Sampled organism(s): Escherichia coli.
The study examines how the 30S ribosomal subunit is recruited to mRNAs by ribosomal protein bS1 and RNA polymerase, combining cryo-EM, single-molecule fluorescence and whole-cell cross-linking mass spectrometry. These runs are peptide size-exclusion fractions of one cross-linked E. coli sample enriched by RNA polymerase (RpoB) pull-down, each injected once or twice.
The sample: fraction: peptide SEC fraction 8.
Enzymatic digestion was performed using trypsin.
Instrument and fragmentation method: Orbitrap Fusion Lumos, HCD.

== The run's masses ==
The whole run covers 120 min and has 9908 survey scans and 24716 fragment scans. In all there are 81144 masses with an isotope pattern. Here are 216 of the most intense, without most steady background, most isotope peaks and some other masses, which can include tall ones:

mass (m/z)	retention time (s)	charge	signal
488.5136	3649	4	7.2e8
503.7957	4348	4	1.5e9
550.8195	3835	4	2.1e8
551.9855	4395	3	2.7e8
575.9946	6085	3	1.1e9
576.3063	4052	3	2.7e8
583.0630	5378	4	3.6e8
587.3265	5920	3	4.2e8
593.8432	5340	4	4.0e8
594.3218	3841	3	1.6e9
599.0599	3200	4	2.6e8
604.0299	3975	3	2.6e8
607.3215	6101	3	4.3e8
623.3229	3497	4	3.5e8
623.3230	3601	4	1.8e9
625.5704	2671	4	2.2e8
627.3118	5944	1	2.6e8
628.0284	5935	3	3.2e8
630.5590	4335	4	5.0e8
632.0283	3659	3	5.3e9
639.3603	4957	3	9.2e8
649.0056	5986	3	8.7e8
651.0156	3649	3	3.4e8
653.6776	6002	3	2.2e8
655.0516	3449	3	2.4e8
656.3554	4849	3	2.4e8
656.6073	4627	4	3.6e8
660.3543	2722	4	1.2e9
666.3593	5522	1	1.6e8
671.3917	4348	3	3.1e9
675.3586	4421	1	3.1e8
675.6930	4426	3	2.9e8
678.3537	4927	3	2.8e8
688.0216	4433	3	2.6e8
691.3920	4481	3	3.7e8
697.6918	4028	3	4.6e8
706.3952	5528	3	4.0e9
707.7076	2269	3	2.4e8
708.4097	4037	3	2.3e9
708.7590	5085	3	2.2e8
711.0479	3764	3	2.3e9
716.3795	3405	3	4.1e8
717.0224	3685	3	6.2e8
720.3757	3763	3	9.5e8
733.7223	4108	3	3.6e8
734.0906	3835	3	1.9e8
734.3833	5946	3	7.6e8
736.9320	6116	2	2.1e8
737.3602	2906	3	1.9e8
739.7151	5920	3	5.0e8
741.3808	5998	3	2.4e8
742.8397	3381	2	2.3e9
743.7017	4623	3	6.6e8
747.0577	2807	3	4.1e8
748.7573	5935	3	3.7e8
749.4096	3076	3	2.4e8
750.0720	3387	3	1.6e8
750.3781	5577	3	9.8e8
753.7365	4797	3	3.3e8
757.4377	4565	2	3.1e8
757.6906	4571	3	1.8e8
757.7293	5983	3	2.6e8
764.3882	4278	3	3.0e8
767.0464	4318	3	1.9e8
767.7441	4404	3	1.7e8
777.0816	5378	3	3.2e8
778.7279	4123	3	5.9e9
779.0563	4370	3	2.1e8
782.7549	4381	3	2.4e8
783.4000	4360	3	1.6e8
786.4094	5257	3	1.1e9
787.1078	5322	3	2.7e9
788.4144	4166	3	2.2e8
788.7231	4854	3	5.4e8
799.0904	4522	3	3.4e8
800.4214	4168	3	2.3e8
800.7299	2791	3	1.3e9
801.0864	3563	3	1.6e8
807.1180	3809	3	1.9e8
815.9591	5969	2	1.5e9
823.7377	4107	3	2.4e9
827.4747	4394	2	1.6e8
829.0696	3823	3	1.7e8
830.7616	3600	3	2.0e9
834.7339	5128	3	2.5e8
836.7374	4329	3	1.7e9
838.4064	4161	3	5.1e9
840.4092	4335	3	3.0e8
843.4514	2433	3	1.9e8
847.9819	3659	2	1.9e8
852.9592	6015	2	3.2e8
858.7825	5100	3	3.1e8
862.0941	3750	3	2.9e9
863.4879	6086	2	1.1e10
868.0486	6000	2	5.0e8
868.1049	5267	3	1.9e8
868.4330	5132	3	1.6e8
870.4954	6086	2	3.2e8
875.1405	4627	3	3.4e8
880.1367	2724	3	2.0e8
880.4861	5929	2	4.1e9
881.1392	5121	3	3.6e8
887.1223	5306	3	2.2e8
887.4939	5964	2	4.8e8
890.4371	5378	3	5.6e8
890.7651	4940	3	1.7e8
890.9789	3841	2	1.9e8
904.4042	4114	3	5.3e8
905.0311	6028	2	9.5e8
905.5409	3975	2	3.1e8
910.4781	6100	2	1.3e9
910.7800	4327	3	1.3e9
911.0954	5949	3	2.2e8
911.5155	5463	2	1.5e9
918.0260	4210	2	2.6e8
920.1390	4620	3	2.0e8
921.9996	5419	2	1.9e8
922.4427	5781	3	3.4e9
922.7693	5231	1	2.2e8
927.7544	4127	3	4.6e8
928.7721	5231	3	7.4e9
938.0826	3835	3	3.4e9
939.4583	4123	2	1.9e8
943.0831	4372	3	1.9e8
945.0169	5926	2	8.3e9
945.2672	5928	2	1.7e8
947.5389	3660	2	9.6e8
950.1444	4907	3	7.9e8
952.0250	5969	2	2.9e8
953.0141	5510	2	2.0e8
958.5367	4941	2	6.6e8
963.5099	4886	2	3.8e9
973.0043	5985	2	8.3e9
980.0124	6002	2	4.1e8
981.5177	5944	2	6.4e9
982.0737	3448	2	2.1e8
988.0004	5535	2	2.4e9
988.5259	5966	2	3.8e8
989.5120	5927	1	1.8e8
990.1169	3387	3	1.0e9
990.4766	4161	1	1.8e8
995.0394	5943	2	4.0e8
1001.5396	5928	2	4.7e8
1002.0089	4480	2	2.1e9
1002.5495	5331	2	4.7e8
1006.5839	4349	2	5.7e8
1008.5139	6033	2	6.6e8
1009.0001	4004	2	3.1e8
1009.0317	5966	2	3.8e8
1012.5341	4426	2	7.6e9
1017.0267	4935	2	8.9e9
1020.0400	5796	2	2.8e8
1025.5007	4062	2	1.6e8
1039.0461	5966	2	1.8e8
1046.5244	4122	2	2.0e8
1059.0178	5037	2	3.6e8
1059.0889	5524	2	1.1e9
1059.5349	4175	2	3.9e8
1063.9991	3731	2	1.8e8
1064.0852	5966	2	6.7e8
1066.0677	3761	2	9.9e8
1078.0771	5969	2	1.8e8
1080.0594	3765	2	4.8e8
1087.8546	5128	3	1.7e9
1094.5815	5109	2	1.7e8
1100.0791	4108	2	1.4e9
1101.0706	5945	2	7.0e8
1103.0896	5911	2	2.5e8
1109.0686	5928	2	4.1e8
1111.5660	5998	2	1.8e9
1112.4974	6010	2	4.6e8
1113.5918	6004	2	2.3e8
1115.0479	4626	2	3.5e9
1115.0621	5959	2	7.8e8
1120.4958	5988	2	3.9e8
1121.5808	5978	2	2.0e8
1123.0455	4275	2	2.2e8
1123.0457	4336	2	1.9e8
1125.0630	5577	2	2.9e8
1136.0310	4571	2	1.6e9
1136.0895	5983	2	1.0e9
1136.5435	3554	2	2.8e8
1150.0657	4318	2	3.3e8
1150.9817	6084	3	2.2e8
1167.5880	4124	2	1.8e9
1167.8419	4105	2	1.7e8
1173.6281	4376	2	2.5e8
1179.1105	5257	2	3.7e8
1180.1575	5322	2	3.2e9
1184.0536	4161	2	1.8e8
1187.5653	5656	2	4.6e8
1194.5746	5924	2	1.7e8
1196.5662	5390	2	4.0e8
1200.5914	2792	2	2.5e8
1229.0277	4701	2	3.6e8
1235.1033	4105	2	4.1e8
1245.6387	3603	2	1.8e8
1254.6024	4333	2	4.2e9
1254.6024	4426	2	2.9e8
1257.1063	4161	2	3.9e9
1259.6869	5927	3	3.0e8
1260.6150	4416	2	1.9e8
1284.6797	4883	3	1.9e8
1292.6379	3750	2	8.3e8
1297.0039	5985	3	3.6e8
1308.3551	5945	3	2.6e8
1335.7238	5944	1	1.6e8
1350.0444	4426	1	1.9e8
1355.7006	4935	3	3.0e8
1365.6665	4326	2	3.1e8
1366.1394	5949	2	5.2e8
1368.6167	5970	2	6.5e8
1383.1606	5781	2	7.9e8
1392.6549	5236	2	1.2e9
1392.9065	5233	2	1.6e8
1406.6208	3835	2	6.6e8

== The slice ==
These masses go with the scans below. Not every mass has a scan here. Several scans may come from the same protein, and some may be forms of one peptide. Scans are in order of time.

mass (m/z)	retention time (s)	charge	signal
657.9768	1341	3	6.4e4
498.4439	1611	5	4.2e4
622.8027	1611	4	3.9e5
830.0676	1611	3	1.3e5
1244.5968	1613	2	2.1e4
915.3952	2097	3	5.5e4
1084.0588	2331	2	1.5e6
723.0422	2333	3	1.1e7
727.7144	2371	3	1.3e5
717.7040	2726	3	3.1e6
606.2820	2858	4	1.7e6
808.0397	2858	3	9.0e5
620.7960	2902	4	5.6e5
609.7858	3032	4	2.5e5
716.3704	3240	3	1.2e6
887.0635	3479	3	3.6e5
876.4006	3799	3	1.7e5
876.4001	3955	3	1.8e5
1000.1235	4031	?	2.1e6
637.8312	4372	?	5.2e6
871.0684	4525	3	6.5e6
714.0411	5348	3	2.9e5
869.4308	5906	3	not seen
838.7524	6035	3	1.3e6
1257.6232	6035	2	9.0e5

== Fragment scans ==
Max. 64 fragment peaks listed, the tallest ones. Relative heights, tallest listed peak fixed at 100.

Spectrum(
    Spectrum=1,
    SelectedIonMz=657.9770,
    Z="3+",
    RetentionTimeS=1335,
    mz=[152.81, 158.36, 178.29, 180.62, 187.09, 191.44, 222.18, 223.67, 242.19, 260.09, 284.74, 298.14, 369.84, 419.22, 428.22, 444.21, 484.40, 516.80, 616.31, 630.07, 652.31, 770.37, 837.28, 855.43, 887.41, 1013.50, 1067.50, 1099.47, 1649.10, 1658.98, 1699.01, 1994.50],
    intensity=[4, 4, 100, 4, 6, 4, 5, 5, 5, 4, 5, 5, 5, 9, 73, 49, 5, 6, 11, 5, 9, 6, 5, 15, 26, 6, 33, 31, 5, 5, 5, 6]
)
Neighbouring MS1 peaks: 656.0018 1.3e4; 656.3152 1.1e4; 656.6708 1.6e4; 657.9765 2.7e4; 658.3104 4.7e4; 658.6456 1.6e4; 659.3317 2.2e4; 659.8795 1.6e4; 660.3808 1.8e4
Assignments: no assignments
Best hit: no peptide assigned

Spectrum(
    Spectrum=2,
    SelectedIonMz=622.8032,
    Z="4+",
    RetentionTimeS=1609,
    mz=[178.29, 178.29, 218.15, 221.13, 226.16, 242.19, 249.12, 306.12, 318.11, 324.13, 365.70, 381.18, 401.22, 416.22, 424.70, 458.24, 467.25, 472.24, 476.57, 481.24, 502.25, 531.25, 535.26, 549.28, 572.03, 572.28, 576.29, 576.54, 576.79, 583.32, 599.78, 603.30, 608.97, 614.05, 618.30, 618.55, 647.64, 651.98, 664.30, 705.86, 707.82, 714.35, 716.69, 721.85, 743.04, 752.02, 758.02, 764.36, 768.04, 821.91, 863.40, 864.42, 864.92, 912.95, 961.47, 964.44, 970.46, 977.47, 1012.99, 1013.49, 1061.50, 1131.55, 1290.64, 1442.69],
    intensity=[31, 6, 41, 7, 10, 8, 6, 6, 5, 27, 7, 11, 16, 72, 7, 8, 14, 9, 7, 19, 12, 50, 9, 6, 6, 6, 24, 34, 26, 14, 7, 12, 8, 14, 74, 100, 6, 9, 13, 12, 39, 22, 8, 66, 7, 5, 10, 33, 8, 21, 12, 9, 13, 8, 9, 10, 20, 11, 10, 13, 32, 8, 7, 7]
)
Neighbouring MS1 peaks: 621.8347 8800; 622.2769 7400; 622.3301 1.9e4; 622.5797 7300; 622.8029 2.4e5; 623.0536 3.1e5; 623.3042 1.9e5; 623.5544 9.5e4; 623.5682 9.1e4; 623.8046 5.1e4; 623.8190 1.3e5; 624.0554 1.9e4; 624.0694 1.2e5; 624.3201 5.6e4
Assignments: 218.15 is y2, 535.26 is y5, 664.30 is y6, 863.40 is y8, 964.44 is y9, 1061.50 is y10, 531.25 is y10(2+), 599.78 is y11(2+), 707.82 is y13(2+), 764.36 is y14(2+), 864.42 is y16(2+), 970.46 is y18(2+), 768.04 is y21(3+), 576.29 is y21(4+), 324.13 is b3, 549.28 is b5, 381.18 is b7(2+), 424.70 is b8(2+), 961.47 is b9, 481.24 is b9(2+), 1290.64 is b12, 714.35 is b13(2+), 476.57 is b13(3+), 912.95 is b17(2+), 608.97 is b17(3+), 977.47 is b18(2+), 651.98 is b18(3+), 1012.99 is b19(2+), 306.12 is b3-H2O, 472.24 is b9-H2O(2+), 618.30 is prec-H2O(4+), 618.55 is prec-NH3(4+), 226.16 is int(PK), 318.11 is int(AMD), 576.54 is y21(4+) 13C, 576.79 is y21(4+) 13C2, 864.92 is y16(2+) 13C, 1013.49 is b19(2+) 13C
Best hit: ADHPKPDSLISEHPTAQEAMDAK (near certain)
From: Uncharacterized protein YaiA (yaiA, P0AAN7)

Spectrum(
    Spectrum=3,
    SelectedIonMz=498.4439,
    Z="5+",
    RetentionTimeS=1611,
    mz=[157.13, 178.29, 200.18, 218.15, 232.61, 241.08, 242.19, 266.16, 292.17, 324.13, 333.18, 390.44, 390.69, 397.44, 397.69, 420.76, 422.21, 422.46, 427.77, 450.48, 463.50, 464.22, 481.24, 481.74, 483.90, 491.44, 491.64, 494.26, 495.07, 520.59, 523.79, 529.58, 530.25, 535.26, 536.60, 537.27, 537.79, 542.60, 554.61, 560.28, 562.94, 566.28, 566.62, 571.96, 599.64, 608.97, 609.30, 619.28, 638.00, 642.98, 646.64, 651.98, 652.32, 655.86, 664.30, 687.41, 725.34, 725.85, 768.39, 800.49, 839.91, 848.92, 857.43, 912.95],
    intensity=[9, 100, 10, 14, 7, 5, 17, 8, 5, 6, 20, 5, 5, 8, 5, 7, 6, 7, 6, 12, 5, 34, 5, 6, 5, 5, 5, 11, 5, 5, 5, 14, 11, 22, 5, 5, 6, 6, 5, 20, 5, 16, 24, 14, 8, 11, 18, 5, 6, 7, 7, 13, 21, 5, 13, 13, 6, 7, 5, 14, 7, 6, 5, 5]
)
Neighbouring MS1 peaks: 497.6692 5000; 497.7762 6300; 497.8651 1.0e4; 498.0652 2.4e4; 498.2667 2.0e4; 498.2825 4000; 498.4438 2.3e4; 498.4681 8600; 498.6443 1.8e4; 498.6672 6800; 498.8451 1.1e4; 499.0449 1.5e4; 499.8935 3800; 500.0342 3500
The same neutral mass as scan 2, in a different charge state and at about the same time. Shared peaks include that scan's b3, b9(2+), b17(2+), b17(3+), b18(3+), y2, y5 and y6.
Assignments: 218.15 is y2, 333.18 is y3, 464.22 is y4, 232.61 is y4(2+), 535.26 is y5, 664.30 is y6, 324.13 is b3, 481.24 is b9(2+), 537.79 is b10(2+), 542.60 is b15(3+), 848.92 is b16(2+), 566.28 is b16(3+), 912.95 is b17(2+), 608.97 is b17(3+), 651.98 is b18(3+), 839.91 is b16-H2O(2+), 566.62 is b16(3+) 13C, 609.30 is b17(3+) 13C, 652.32 is b18(3+) 13C
Best hit: ADHPKPDSLISEHPTAQEAMDAK (very likely)
From: Uncharacterized protein YaiA (yaiA, P0AAN7)

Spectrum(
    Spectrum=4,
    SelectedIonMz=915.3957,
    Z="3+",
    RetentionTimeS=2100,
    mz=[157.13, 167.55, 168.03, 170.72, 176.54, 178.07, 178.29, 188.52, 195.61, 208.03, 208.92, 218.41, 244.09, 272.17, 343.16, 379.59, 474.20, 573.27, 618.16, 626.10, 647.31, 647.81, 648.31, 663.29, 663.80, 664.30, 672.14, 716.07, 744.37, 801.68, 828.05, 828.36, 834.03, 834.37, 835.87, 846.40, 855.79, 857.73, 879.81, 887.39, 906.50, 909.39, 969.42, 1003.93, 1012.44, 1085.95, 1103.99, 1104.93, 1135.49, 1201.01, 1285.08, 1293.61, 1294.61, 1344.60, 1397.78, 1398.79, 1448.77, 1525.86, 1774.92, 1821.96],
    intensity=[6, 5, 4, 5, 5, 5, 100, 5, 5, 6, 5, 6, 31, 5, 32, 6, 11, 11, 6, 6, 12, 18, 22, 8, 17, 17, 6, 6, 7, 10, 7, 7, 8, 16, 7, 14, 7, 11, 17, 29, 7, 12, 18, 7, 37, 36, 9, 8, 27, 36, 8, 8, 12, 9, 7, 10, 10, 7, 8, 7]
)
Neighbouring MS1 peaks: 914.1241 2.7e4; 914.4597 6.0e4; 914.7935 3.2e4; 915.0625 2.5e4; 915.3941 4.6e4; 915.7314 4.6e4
Assignments: no assignments
Best hit: unknown

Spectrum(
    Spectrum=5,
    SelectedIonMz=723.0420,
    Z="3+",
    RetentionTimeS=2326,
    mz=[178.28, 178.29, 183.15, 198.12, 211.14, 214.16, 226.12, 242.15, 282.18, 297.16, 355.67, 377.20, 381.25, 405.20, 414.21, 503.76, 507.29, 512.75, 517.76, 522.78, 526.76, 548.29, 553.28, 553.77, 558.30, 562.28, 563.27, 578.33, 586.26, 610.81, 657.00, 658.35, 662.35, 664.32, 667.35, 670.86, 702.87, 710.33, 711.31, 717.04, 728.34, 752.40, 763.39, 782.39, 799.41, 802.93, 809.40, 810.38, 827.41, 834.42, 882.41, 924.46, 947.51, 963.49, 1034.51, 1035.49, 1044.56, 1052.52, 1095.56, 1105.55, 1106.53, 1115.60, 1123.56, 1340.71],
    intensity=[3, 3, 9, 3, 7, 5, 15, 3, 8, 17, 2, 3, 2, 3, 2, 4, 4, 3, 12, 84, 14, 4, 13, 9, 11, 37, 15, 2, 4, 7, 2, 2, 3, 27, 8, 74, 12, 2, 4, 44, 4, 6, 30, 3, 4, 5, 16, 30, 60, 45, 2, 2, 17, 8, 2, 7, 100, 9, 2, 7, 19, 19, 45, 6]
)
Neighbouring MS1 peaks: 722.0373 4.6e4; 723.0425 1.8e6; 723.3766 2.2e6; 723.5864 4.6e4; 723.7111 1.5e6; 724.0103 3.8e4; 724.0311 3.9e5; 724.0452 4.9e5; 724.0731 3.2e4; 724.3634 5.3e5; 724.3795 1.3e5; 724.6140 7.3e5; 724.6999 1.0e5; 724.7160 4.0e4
Assignments: 377.20 is y3, 563.27 is y5, 664.32 is y6, 763.39 is y7, 834.42 is y8, 947.51 is y9, 1044.56 is y10, 522.78 is y10(2+), 1115.60 is y11, 558.30 is y11(2+), 1340.71 is y13, 670.86 is y13(2+), 963.49 is y18(2+), 242.15 is b2, 728.34 is b6, 827.41 is b7, 414.21 is b7(2+), 924.46 is b8, 1052.52 is b9, 526.76 is b9(2+), 1123.56 is b10, 562.28 is b10(2+), 610.81 is b11(2+), 667.35 is b12(2+), 702.87 is b13(2+), 752.40 is b14(2+), 802.93 is b15(2+), 662.35 is y13-NH3(2+), 710.33 is b6-H2O, 711.31 is b6-NH3, 355.67 is b6-H2O(2+), 809.40 is b7-H2O, 810.38 is b7-NH3, 405.20 is b7-H2O(2+), 1034.51 is b9-H2O, 1035.49 is b9-NH3, 517.76 is b9-H2O(2+), 1105.55 is b10-H2O, 1106.53 is b10-NH3, 553.28 is b10-H2O(2+), 553.77 is b10-NH3(2+), 658.35 is b12-H2O(2+), 214.16 is a2, 799.41 is a7, 1095.56 is a10, 717.04 is prec-H2O(3+), 183.15 is int(PL-CO), 198.12 is int(PQ-CO), 211.14 is int(PL), 226.12 is int(PQ), 282.18 is int(APL), 297.16 is int(PQA), 381.25 is int(PLAV), 507.29 is int(PQAPL), 578.33 is int(PQAPLA)
Best hit: QIYEHGVPQAPLAVTGETEK (near certain)
From: DNA gyrase subunit B (gyrB, P0AES7)

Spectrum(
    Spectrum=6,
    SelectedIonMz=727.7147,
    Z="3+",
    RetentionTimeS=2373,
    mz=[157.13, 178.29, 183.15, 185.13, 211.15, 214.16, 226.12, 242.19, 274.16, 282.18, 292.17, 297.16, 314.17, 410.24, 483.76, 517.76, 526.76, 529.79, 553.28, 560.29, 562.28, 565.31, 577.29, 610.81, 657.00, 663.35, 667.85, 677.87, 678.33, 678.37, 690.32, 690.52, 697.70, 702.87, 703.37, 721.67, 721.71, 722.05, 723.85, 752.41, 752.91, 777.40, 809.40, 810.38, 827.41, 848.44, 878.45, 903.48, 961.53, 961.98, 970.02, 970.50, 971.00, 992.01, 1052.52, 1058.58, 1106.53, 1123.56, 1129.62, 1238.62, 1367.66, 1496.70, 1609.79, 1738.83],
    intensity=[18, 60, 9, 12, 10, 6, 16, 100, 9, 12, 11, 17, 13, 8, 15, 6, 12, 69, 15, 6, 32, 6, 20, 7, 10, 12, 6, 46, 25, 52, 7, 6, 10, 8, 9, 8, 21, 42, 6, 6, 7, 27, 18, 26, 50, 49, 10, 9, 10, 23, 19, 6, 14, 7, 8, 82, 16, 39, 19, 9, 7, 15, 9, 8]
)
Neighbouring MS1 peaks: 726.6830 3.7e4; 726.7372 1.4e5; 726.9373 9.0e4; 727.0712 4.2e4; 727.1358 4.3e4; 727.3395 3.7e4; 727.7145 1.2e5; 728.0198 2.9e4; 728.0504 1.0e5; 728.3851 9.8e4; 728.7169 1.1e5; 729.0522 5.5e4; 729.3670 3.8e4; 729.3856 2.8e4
Assignments: 577.29 is y5, 678.33 is y6, 777.40 is y7, 848.44 is y8, 961.53 is y9, 1058.58 is y10, 529.79 is y10(2+), 1129.62 is y11, 565.31 is y11(2+), 677.87 is y13(2+), 970.50 is y18(2+), 827.41 is b7, 1052.52 is b9, 526.76 is b9(2+), 1123.56 is b10, 562.28 is b10(2+), 610.81 is b11(2+), 702.87 is b13(2+), 752.41 is b14(2+), 961.98 is y18-NH3(2+), 809.40 is b7-H2O, 810.38 is b7-NH3, 517.76 is b9-H2O(2+), 1106.53 is b10-NH3, 553.28 is b10-H2O(2+), 214.16 is a2, 721.71 is prec-H2O(3+), 722.05 is prec-NH3(3+), 157.13 is int(LA-CO), 183.15 is int(PL-CO), 185.13 is int(LA), 211.15 is int(PL), 226.12 is int(PQ), 282.18 is int(APL), 297.16 is int(PQA), 410.24 is int(QAPL), 678.37 is y13(2+) 13C, 703.37 is b13(2+) 13C, 752.91 is b14(2+) 13C
Best hit: QIYEHGVPQAPLAVTGE(me)TEK (long shot) or QIYEHGVPQAPLAVTGETE(me)K (long shot)
These differ only in where the modification sits.
From: DNA gyrase subunit B (gyrB, P0AES7), if the peptide is right

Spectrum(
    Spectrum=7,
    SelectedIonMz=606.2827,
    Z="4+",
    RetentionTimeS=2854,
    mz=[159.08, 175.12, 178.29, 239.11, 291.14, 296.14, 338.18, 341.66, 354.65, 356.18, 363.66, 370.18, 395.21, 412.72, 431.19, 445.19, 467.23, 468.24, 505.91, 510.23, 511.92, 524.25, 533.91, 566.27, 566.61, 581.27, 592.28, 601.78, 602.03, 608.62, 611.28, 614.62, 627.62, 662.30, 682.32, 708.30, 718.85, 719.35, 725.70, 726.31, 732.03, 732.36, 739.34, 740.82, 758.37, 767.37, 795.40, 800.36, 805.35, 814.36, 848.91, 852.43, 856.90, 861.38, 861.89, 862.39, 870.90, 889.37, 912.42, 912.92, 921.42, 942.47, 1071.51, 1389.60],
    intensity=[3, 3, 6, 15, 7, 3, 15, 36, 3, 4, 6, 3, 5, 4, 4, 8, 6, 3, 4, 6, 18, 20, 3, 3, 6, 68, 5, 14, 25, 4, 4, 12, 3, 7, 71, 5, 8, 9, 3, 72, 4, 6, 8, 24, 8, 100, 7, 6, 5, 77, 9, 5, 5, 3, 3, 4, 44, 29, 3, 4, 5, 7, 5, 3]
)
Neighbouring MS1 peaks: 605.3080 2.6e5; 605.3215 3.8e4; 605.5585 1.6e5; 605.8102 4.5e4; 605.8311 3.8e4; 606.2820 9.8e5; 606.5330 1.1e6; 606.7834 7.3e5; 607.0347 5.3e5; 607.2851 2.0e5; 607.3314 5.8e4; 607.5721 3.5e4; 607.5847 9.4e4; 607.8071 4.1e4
Assignments: 175.12 is y1, 338.18 is y2, 467.23 is y3, 524.25 is y4, 581.27 is y5, 291.14 is y5(2+), 682.32 is y6, 341.66 is y6(2+), 795.40 is y7, 942.47 is y8, 1071.51 is y9, 662.30 is y11(2+), 718.85 is y12(2+), 767.37 is y13(2+), 511.92 is y13(3+), 848.91 is y14(2+), 566.27 is y14(3+), 239.11 is b2, 296.14 is b3, 395.21 is b4, 510.23 is b5, 611.28 is b6, 726.31 is b7, 363.66 is b7(2+), 889.37 is b8, 445.19 is b8(2+), 740.82 is b13(2+), 814.36 is b14(2+), 870.90 is b15(2+), 921.42 is b16(2+), 614.62 is b16(3+), 758.37 is y13-H2O(2+), 708.30 is b7-H2O, 354.65 is b7-H2O(2+), 805.35 is b14-H2O(2+), 861.89 is b15-H2O(2+), 912.42 is b16-H2O(2+), 861.38 is a8, 601.78 is prec-H2O(4+), 602.03 is prec-NH3(4+), 159.08 is int(TG), 592.28 is int(PLDHE), 739.34 is int(PLDHEF), 566.61 is y14(3+) 13C, 719.35 is y12(2+) 13C, 862.39 is b15-H2O(2+) 13C, 912.92 is b16-H2O(2+) 13C
Best hit: THGVDTDYPLDHEFITGGEYR (near certain)
From: DNA gyrase subunit B (gyrB, P0AES7)

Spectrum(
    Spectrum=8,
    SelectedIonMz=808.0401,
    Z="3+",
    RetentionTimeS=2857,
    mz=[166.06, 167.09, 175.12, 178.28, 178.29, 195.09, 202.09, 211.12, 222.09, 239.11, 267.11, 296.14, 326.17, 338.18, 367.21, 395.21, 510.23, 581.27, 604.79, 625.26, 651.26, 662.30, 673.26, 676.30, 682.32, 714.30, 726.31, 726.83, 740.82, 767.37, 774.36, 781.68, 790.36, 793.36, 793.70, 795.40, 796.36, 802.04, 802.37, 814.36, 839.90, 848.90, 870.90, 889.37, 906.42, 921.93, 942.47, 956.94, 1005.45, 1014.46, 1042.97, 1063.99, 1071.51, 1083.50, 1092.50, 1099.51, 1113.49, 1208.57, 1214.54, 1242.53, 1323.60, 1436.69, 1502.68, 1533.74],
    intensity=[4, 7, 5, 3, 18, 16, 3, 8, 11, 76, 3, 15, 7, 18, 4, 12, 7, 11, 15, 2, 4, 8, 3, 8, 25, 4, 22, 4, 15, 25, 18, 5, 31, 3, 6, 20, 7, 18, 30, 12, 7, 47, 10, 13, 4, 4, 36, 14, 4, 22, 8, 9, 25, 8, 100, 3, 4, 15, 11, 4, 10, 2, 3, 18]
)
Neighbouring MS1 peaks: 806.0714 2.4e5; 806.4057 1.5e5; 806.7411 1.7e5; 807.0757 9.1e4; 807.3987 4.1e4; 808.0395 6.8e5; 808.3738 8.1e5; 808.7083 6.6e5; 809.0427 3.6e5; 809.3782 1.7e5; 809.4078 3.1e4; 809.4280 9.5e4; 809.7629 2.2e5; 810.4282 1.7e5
Same neutral mass as scan 7, in a different charge state and at about the same time. Shared peaks include that scan's y5, y6, y7, y8, y9, y11(2+), y13(2+) and y14(2+).
Assignments: 175.12 is y1, 338.18 is y2, 581.27 is y5, 682.32 is y6, 795.40 is y7, 942.47 is y8, 1071.51 is y9, 1208.57 is y10, 604.79 is y10(2+), 1323.60 is y11, 662.30 is y11(2+), 1436.69 is y12, 1533.74 is y13, 767.37 is y13(2+), 848.90 is y14(2+), 906.42 is y15(2+), 956.94 is y16(2+), 1014.46 is y17(2+), 1063.99 is y18(2+), 1092.50 is y19(2+), 774.36 is y20(3+), 239.11 is b2, 296.14 is b3, 395.21 is b4, 510.23 is b5, 726.31 is b7, 889.37 is b8, 1099.51 is b10, 1214.54 is b11, 676.30 is b12(2+), 740.82 is b13(2+), 814.36 is b14(2+), 870.90 is b15(2+), 1042.97 is b19(2+), 839.90 is y14-H2O(2+), 1005.45 is y17-H2O(2+), 1083.50 is y19-H2O(2+), 211.12 is a2, 367.21 is a4, 802.04 is prec-H2O(3+), 802.37 is prec-NH3(3+), 167.09 is int(HG-CO), 195.09 is int(HG), 267.11 is int(HE), 326.17 is int(PLD)
Best hit: THGVDTDYPLDHEFITGGEYR (near certain)
From: DNA gyrase subunit B (gyrB, P0AES7)

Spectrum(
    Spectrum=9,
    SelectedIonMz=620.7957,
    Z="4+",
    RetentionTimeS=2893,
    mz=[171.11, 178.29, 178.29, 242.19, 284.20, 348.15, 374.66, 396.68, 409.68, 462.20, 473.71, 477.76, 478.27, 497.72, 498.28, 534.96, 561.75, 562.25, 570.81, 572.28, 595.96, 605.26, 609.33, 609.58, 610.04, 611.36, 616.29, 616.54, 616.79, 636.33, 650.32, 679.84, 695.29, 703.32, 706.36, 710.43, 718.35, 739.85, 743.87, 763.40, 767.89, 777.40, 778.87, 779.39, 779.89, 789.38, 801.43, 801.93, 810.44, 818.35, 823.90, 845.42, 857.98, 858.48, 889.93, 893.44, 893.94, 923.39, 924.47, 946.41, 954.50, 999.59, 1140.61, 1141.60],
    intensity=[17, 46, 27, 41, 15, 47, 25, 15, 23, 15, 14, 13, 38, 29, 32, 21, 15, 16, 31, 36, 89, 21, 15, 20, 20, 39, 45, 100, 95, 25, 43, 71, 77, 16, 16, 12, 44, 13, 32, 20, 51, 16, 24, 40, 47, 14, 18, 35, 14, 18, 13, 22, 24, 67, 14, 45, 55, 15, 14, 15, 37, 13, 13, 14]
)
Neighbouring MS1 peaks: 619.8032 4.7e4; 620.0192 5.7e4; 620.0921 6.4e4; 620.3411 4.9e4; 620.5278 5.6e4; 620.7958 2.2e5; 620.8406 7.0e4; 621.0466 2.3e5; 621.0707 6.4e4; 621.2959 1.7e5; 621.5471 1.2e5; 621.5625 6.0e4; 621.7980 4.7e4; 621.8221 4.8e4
Assignments: 498.28 is y4, 611.36 is y5, 710.43 is y6, 954.50 is y8, 477.76 is y8(2+), 1140.61 is y10, 570.81 is y10(2+), 636.33 is y11(2+), 679.84 is y12(2+), 743.87 is y13(2+), 779.39 is y14(2+), 893.44 is y16(2+), 595.96 is y16(3+), 695.29 is b6, 348.15 is b6(2+), 396.68 is b7(2+), 923.39 is b8, 462.20 is b8(2+), 497.72 is b9(2+), 561.75 is b10(2+), 605.26 is b11(2+), 616.29 is prec-H2O(4+), 616.54 is prec-NH3(4+), 562.25 is b10(2+) 13C, 616.79 is prec-NH3(4+) 13C, 779.89 is y14(2+) 13C, 893.94 is y16(2+) 13C, 1141.60 is y10 13C
Best hit: C(cam)PQHATPMAQSMSVDEVLSHVR (near certain)
From: Putative glycyl-radical enzyme activating enzyme YjjW (yjjW, P39409)

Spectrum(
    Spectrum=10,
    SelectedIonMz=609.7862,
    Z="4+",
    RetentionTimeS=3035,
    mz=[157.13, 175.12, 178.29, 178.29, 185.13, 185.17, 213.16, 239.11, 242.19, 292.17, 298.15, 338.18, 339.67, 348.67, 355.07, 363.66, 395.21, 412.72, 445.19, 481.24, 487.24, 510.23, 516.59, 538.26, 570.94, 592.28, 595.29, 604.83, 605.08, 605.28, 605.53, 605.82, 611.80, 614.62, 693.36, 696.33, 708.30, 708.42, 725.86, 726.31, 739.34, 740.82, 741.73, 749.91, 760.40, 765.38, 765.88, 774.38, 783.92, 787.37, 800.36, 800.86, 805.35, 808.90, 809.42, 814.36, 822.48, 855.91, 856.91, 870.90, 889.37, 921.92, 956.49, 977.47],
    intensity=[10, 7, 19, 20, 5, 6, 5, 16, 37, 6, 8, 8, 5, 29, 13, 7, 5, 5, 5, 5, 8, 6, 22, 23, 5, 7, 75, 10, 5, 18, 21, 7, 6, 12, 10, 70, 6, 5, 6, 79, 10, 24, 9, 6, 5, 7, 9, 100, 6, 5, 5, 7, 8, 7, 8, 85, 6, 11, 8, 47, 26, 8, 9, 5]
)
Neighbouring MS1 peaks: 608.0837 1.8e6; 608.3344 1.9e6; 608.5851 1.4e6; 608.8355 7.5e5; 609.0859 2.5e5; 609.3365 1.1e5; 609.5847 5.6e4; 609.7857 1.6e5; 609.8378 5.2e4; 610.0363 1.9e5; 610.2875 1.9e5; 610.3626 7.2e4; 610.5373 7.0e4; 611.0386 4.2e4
Against scan 7, this peptide measures about 14.01 Da heavier. Recurring here: scan 7's b8, b8(2+), b13(2+), b14(2+), b15(2+), b16(3+), y1 and y2. Moved by the same mass, divided by the ion's charge: that scan's y3 to 481.24, y4 to 538.26, y5 to 595.29, y5(2+) to 298.15, y6 to 696.33.
Assignments: 175.12 is y1, 338.18 is y2, 481.24 is y3, 538.26 is y4, 595.29 is y5, 298.15 is y5(2+), 696.33 is y6, 348.67 is y6(2+), 809.42 is y7, 956.49 is y8, 611.80 is y10(2+), 725.86 is y12(2+), 774.38 is y13(2+), 516.59 is y13(3+), 855.91 is y14(2+), 570.94 is y14(3+), 239.11 is b2, 395.21 is b4, 510.23 is b5, 726.31 is b7, 363.66 is b7(2+), 889.37 is b8, 445.19 is b8(2+), 740.82 is b13(2+), 814.36 is b14(2+), 870.90 is b15(2+), 614.62 is b16(3+), 339.67 is y6-H2O(2+), 765.38 is y13-H2O(2+), 708.30 is b7-H2O, 805.35 is b14-H2O(2+), 605.28 is prec-H2O(4+), 605.53 is prec-NH3(4+), 592.28 is int(PLDHE), 739.34 is int(PLDHEF), 765.88 is y13-H2O(2+) 13C
Best hit: THGVDTDYPLDHEFITGGE(me)YR (very likely)
From: DNA gyrase subunit B (gyrB, P0AES7)

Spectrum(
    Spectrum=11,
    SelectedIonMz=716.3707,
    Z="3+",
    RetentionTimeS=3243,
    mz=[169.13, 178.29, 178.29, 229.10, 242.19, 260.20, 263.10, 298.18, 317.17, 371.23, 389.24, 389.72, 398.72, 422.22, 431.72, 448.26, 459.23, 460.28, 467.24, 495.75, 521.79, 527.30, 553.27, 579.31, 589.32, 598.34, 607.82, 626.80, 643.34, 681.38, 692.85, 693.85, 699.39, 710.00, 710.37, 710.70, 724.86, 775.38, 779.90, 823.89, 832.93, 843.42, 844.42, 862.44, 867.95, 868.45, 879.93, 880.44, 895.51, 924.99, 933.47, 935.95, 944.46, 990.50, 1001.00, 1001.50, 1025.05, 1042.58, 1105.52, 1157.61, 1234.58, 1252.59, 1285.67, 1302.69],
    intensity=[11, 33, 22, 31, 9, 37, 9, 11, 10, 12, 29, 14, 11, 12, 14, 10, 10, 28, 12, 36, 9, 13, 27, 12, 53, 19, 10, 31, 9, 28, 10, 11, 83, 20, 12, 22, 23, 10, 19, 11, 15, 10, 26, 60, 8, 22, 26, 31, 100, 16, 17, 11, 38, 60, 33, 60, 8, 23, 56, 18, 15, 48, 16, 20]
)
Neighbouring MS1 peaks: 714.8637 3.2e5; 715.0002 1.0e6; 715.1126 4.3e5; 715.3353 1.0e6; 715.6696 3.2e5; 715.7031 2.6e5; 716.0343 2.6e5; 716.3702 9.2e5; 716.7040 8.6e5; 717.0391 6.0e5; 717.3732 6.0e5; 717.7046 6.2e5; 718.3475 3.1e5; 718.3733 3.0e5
Assignments: no assignments
Best hit: not identified

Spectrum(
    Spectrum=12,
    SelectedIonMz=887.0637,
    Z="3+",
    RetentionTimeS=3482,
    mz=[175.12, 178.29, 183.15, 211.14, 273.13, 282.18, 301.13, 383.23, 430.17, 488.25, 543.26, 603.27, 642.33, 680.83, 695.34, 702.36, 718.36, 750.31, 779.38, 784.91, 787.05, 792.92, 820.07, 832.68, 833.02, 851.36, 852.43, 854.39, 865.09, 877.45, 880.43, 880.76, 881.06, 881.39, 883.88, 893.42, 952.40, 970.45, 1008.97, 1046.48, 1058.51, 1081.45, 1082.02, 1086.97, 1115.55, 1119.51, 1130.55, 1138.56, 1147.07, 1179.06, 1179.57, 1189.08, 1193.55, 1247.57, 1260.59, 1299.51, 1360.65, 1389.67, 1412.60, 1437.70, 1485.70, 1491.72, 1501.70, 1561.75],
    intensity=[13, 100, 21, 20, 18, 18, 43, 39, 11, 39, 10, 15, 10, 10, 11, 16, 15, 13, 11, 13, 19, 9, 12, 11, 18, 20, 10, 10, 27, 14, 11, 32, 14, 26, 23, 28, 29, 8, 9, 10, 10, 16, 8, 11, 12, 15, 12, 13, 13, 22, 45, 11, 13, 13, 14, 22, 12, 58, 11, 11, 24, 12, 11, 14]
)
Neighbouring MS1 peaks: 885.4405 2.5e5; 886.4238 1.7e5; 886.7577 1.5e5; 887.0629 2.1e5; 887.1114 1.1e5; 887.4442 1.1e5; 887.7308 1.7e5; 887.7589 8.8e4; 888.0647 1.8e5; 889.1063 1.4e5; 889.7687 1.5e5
Assignments: 175.12 is y1, 488.25 is y4, 603.27 is y5, 750.31 is y6, 851.36 is y7, 952.40 is y8, 1081.45 is y9, 1299.51 is y10, 1412.60 is y11, 883.88 is y14(2+), 779.38 is b7, 893.42 is b8, 1119.51 is b10, 1247.57 is b11, 1360.65 is b12, 680.83 is b12(2+), 854.39 is b14(2+), 881.06 is prec-H2O(3+), 881.39 is prec-NH3(3+)
Best hit: YKGLGEMNPEQLW(diox)ETTM(ox)DPESR (very likely)
From: DNA gyrase subunit B (gyrB, P0AES7)

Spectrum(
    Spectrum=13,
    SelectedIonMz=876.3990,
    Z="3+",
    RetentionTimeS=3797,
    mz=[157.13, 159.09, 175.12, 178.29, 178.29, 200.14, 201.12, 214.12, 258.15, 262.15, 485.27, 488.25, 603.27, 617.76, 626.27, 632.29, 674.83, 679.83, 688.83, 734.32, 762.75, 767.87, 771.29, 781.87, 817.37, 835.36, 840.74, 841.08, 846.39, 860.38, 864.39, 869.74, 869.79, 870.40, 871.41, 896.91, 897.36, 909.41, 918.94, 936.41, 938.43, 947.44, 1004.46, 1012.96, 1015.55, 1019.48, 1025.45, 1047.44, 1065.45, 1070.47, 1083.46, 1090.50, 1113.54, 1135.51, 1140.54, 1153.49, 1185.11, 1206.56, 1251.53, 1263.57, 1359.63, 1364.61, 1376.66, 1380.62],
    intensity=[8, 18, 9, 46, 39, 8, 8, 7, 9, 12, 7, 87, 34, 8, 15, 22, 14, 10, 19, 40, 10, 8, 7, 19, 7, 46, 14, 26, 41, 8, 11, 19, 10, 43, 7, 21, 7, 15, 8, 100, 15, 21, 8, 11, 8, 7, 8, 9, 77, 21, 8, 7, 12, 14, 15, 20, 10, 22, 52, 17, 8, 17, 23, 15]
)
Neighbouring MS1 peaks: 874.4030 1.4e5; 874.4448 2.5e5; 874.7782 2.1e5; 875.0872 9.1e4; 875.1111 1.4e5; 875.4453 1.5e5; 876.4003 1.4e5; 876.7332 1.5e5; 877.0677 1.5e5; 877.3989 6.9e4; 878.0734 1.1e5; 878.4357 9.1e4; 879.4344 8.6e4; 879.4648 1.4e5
Against scan 12, the neutral mass is about 31.99 Da lighter. The peaks in common include that scan's y1, y4 and y5.
Assignments: 175.12 is y1, 262.15 is y2, 488.25 is y4, 603.27 is y5, 734.32 is y6, 835.36 is y7, 936.41 is y8, 1065.45 is y9, 1251.53 is y10, 626.27 is y10(2+), 1364.61 is y11, 1083.46 is y18(2+), 909.41 is b8, 1135.51 is b10, 1263.57 is b11, 632.29 is b11(2+), 1376.66 is b12, 688.83 is b12(2+), 781.87 is b13(2+), 846.39 is b14(2+), 896.91 is b15(2+), 947.44 is b16(2+), 1012.96 is b17(2+), 1070.47 is b18(2+), 1047.44 is y9-H2O, 617.76 is y10-NH3(2+), 1359.63 is b12-NH3, 679.83 is b12-H2O(2+), 938.43 is b16-H2O(2+), 870.40 is prec-H2O(3+), 159.09 is imm(W)
Best hit: YKGLGEM(ox)NPEQLWETTMDPESR (near certain)
From: DNA gyrase subunit B (gyrB, P0AES7)

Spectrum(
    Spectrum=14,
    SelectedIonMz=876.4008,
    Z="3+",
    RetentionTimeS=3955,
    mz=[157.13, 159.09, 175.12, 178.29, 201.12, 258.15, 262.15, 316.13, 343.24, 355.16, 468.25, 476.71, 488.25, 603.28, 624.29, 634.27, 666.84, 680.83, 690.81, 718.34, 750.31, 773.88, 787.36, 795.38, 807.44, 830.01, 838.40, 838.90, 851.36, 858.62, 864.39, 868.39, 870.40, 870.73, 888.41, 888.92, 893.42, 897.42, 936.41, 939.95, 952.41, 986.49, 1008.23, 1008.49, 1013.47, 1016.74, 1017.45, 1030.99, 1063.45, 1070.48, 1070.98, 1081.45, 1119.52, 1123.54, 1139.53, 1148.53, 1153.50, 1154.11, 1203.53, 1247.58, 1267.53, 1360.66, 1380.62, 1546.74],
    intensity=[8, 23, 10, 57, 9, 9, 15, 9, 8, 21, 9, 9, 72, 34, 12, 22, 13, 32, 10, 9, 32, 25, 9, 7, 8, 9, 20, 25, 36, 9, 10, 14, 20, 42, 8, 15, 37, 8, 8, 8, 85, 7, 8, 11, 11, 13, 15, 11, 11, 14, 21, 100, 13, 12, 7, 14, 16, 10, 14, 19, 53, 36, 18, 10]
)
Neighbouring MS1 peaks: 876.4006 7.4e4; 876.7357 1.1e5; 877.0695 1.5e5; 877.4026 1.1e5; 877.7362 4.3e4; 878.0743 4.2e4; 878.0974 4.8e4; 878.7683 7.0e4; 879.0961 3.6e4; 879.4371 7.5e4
The same precursor as scan 13, but 3 min later. A modification may sit on another residue here, which would move the fragments between the two sites. Shared peaks include scan 13's b18(2+), y1, y2, y4 and y5.
Assignments: 175.12 is y1, 262.15 is y2, 488.25 is y4, 603.28 is y5, 750.31 is y6, 851.36 is y7, 952.41 is y8, 476.71 is y8(2+), 1081.45 is y9, 1267.53 is y10, 634.27 is y10(2+), 1380.62 is y11, 690.81 is y11(2+), 893.42 is b8, 1119.52 is b10, 1247.58 is b11, 624.29 is b11(2+), 1360.66 is b12, 680.83 is b12(2+), 1546.74 is b13, 773.88 is b13(2+), 838.40 is b14(2+), 888.92 is b15(2+), 1070.48 is b18(2+), 787.36 is y7-CH4SO, 888.41 is y8-CH4SO, 1017.45 is y9-CH4SO, 1063.45 is y9-H2O, 1203.53 is y10-CH4SO, 870.40 is prec-H2O(3+), 870.73 is prec-NH3(3+), 316.13 is int(WE), 355.16 is int(PEQ), 468.25 is int(PEQL), 159.09 is imm(W), 838.90 is b14(2+) 13C, 1070.98 is b18(2+) 13C
Best hit: YKGLGEMNPEQLWETTM(ox)DPESR (near certain)
From: DNA gyrase subunit B (gyrB, P0AES7)

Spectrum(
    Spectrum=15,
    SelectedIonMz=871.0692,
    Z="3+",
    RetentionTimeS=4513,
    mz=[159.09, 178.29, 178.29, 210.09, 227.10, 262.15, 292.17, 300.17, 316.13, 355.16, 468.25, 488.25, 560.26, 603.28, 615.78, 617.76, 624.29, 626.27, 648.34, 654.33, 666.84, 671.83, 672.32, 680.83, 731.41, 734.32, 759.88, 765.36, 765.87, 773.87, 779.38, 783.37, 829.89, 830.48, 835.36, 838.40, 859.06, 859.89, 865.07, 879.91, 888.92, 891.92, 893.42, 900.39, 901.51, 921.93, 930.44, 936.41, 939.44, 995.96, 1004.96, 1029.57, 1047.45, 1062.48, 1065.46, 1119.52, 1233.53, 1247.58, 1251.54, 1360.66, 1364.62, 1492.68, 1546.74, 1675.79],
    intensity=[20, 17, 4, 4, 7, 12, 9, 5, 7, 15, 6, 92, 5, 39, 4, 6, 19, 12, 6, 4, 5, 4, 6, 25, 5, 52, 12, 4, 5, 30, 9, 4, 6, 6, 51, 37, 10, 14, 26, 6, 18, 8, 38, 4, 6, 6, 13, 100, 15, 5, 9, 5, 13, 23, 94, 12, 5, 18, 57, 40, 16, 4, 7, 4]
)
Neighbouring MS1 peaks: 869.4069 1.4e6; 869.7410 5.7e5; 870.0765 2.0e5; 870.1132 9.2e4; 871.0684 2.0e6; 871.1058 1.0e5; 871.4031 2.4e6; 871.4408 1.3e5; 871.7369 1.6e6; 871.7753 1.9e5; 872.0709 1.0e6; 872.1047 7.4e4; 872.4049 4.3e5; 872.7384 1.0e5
Relative to scan 13, this peptide measures about 15.99 Da lighter. The peaks in common include scan 13's y5, y6, y7, y8, y9, y10, y10(2+) and y11. Moved by the same mass, divided by the ion's charge: scan 13's b8 to 893.42, b10 to 1119.52, b11 to 1247.58, b11(2+) to 624.29, b12 to 1360.66.
Assignments: 262.15 is y2, 488.25 is y4, 603.28 is y5, 734.32 is y6, 835.36 is y7, 936.41 is y8, 1065.46 is y9, 1251.54 is y10, 626.27 is y10(2+), 1364.62 is y11, 1492.68 is y12, 859.89 is y14(2+), 292.17 is b2, 648.34 is b6, 779.38 is b7, 893.42 is b8, 1119.52 is b10, 560.26 is b10(2+), 1247.58 is b11, 624.29 is b11(2+), 1360.66 is b12, 680.83 is b12(2+), 1546.74 is b13, 773.87 is b13(2+), 1675.79 is b14, 838.40 is b14(2+), 888.92 is b15(2+), 939.44 is b16(2+), 1004.96 is b17(2+), 1062.48 is b18(2+), 1047.45 is y9-H2O, 1233.53 is y10-H2O, 617.76 is y10-NH3(2+), 615.78 is b11-NH3(2+), 671.83 is b12-H2O(2+), 672.32 is b12-NH3(2+), 765.36 is b13-NH3(2+), 829.89 is b14-NH3(2+), 879.91 is b15-H2O(2+), 930.44 is b16-H2O(2+), 995.96 is b17-H2O(2+), 865.07 is prec-H2O(3+), 227.10 is int(PE), 300.17 is int(LW), 316.13 is int(WE), 355.16 is int(PEQ), 468.25 is int(PEQL), 654.33 is int(PEQLW), 783.37 is int(PEQLWE), 159.09 is imm(W), 765.87 is b13-NH3(2+) 13C
Best hit: YKGLGEMNPEQLWETTMDPESR (near certain)
From: DNA gyrase subunit B (gyrB, P0AES7)

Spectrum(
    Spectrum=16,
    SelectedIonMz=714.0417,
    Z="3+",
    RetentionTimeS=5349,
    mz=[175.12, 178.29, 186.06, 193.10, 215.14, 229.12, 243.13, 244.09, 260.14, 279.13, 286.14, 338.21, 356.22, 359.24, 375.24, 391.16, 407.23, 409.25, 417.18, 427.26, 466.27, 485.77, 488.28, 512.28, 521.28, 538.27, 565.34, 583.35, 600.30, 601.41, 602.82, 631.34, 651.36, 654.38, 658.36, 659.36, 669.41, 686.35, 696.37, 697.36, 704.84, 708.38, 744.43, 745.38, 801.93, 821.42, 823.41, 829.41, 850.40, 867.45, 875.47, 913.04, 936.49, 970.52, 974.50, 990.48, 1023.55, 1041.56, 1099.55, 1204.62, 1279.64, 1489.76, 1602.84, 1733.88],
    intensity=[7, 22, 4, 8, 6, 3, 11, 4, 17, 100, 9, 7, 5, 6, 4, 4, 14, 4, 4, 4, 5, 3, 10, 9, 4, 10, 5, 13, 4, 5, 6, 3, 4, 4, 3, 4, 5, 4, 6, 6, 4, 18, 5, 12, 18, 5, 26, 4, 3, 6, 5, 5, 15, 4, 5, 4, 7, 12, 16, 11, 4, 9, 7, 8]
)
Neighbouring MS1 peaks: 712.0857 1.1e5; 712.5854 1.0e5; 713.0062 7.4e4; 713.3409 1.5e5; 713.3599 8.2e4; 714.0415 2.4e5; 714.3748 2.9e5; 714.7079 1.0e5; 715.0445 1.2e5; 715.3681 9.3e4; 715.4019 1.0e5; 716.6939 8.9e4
Assignments: 279.13 is y2, 407.23 is y3, 538.27 is y4, 651.36 is y5, 708.38 is y6, 823.41 is y7, 936.49 is y8, 1099.55 is y9, 243.13 is b2, 356.22 is b3, 427.26 is b4, 583.35 is b6, 654.38 is b7, 970.52 is b10, 1041.56 is b11, 1204.62 is b12, 1489.76 is b15, 1602.84 is b16, 1733.88 is b17, 338.21 is b3-H2O, 409.25 is b4-H2O, 466.27 is b5-H2O, 565.34 is b6-H2O, 1023.55 is b11-H2O, 215.14 is a2, 229.12 is int(LD), 260.14 is int(MK), 286.14 is int(LDG), 417.18 is int(DGLM)
Best hit: ELLAGVATNTAYLDGLMKPY (near certain)
From: Transcription antitermination protein NusB (nusB, P0A782)

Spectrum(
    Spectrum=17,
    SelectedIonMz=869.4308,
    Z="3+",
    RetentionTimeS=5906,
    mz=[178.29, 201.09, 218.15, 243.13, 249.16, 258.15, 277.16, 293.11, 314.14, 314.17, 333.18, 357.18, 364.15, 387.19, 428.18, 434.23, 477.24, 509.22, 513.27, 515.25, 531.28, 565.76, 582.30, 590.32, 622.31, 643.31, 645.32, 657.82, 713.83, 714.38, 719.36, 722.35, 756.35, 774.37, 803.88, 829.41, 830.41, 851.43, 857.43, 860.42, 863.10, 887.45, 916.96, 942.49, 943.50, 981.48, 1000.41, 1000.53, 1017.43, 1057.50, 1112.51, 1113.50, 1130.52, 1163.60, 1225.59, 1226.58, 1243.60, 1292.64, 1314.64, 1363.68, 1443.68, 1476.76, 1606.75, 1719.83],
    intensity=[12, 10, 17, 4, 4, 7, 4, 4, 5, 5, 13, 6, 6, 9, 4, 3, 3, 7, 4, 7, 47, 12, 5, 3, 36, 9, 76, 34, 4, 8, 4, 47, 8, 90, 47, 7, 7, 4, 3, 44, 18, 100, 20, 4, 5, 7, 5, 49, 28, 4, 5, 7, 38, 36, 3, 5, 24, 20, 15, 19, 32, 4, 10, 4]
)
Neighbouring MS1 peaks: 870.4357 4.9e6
Assignments: 218.15 is y2, 333.18 is y3, 434.23 is y4, 531.28 is y5, 645.32 is y6, 774.37 is y7, 887.45 is y8, 1000.53 is y9, 1163.60 is y10, 582.30 is y10(2+), 1292.64 is y11, 1363.68 is y12, 1476.76 is y13, 916.96 is y16(2+), 258.15 is b3, 387.19 is b4, 515.25 is b5, 643.31 is b6, 1017.43 is b9, 1130.52 is b10, 1243.60 is b11, 1314.64 is b12, 1443.68 is b13, 1606.75 is b14, 1719.83 is b15, 513.27 is y5-H2O, 756.35 is y7-H2O, 1000.41 is b9-NH3, 1112.51 is b10-H2O, 1113.50 is b10-NH3, 1225.59 is b11-H2O, 1226.58 is b11-NH3, 201.09 is int(AE), 243.13 is int(EL), 249.16 is int(YL-CO), 277.16 is int(YL), 293.11 is int(EY), 314.14 is int(PTD), 314.17 is int(LAE), 357.18 is int(VEQ), 364.15 is int(AEY), 428.18 is int(NPTD), 477.24 is int(LAEY)
Best hit: SAVEQQMNELLAEYLLENPTDAK (near certain)
From: DNA gyrase subunit B (gyrB, P0AES7)

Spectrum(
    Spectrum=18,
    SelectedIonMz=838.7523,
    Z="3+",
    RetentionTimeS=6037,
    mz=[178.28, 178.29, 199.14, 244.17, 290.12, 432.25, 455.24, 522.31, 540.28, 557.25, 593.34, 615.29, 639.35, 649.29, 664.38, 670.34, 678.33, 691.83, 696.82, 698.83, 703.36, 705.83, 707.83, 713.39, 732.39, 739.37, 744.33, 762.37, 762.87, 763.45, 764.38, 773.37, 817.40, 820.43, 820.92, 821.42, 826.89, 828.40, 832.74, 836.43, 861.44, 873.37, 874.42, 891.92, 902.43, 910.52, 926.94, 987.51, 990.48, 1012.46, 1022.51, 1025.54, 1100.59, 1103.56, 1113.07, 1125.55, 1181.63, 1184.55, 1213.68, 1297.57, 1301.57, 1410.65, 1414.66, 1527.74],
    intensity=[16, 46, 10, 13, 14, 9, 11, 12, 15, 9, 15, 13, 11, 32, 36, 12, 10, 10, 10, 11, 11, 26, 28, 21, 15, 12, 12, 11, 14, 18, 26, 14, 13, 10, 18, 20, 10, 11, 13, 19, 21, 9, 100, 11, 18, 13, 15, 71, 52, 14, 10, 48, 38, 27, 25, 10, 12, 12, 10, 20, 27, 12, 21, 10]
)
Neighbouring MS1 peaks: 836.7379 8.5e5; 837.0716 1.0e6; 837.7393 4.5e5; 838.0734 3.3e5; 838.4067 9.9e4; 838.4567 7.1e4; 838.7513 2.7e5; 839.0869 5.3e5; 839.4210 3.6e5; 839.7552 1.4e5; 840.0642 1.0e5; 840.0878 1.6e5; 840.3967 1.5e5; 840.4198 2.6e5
Assignments: 455.24 is y3, 703.36 is y5, 817.40 is y6, 874.42 is y7, 987.51 is y8, 1100.59 is y9, 1213.68 is y10, 1113.07 is y20(2+), 290.12 is b3, 744.33 is b7, 873.37 is b8, 1301.57 is b13, 1414.66 is b14, 1527.74 is b15
Best hit: GMTPEEVEATGAQIILGNTFHLW (very likely)
From: Queuine tRNA-ribosyltransferase (tgt, P0A849)

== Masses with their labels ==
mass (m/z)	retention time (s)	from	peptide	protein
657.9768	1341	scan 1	no label	-
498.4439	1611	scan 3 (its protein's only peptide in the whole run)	ADHPKPDSLISEHPTAQEAMDAK	yaiA (rests on one peptide)
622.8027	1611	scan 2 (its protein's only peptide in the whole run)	ADHPKPDSLISEHPTAQEAMDAK	yaiA (rests on one peptide)
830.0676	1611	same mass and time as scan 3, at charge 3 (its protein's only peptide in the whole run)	ADHPKPDSLISEHPTAQEAMDAK	yaiA (rests on one peptide)
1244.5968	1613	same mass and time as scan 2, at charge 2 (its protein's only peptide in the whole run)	ADHPKPDSLISEHPTAQEAMDAK	yaiA (rests on one peptide)
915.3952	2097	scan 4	no label	-
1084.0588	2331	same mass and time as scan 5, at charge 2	QIYEHGVPQAPLAVTGETEK	gyrB
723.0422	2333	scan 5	QIYEHGVPQAPLAVTGETEK	gyrB
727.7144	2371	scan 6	QIYEHGVPQAPLAVTGE(me)TEK (only a guess)	gyrB, if the peptide is right
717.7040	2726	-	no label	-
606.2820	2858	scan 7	THGVDTDYPLDHEFITGGEYR	gyrB
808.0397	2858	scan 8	THGVDTDYPLDHEFITGGEYR	gyrB
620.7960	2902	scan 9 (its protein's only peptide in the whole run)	C(cam)PQHATPMAQSMSVDEVLSHVR	yjjW (rests on one peptide)
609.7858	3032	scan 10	THGVDTDYPLDHEFITGGE(me)YR	gyrB
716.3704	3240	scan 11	no label	-
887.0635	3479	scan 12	YKGLGEMNPEQLW(diox)ETTM(ox)DPESR	gyrB
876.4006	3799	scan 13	YKGLGEM(ox)NPEQLWETTMDPESR	gyrB
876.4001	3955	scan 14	YKGLGEMNPEQLWETTM(ox)DPESR	gyrB
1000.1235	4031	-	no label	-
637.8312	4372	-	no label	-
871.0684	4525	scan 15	YKGLGEMNPEQLWETTMDPESR	gyrB
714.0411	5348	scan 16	ELLAGVATNTAYLDGLMKPY	nusB
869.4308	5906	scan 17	SAVEQQMNELLAEYLLENPTDAK	gyrB
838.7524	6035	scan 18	GMTPEEVEATGAQIILGNTFHLW	tgt
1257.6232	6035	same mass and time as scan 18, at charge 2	GMTPEEVEATGAQIILGNTFHLW	tgt

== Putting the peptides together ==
- Scans 5, 7, 8, 10, 12, 13, 14, 15 and 17: 4 peptides of DNA gyrase subunit B (gyrB, P0AES7). These scans cover residues 143-162, 347-369, 668-688 and 739-760 of its 804 residues. Scan 6 may belong here too.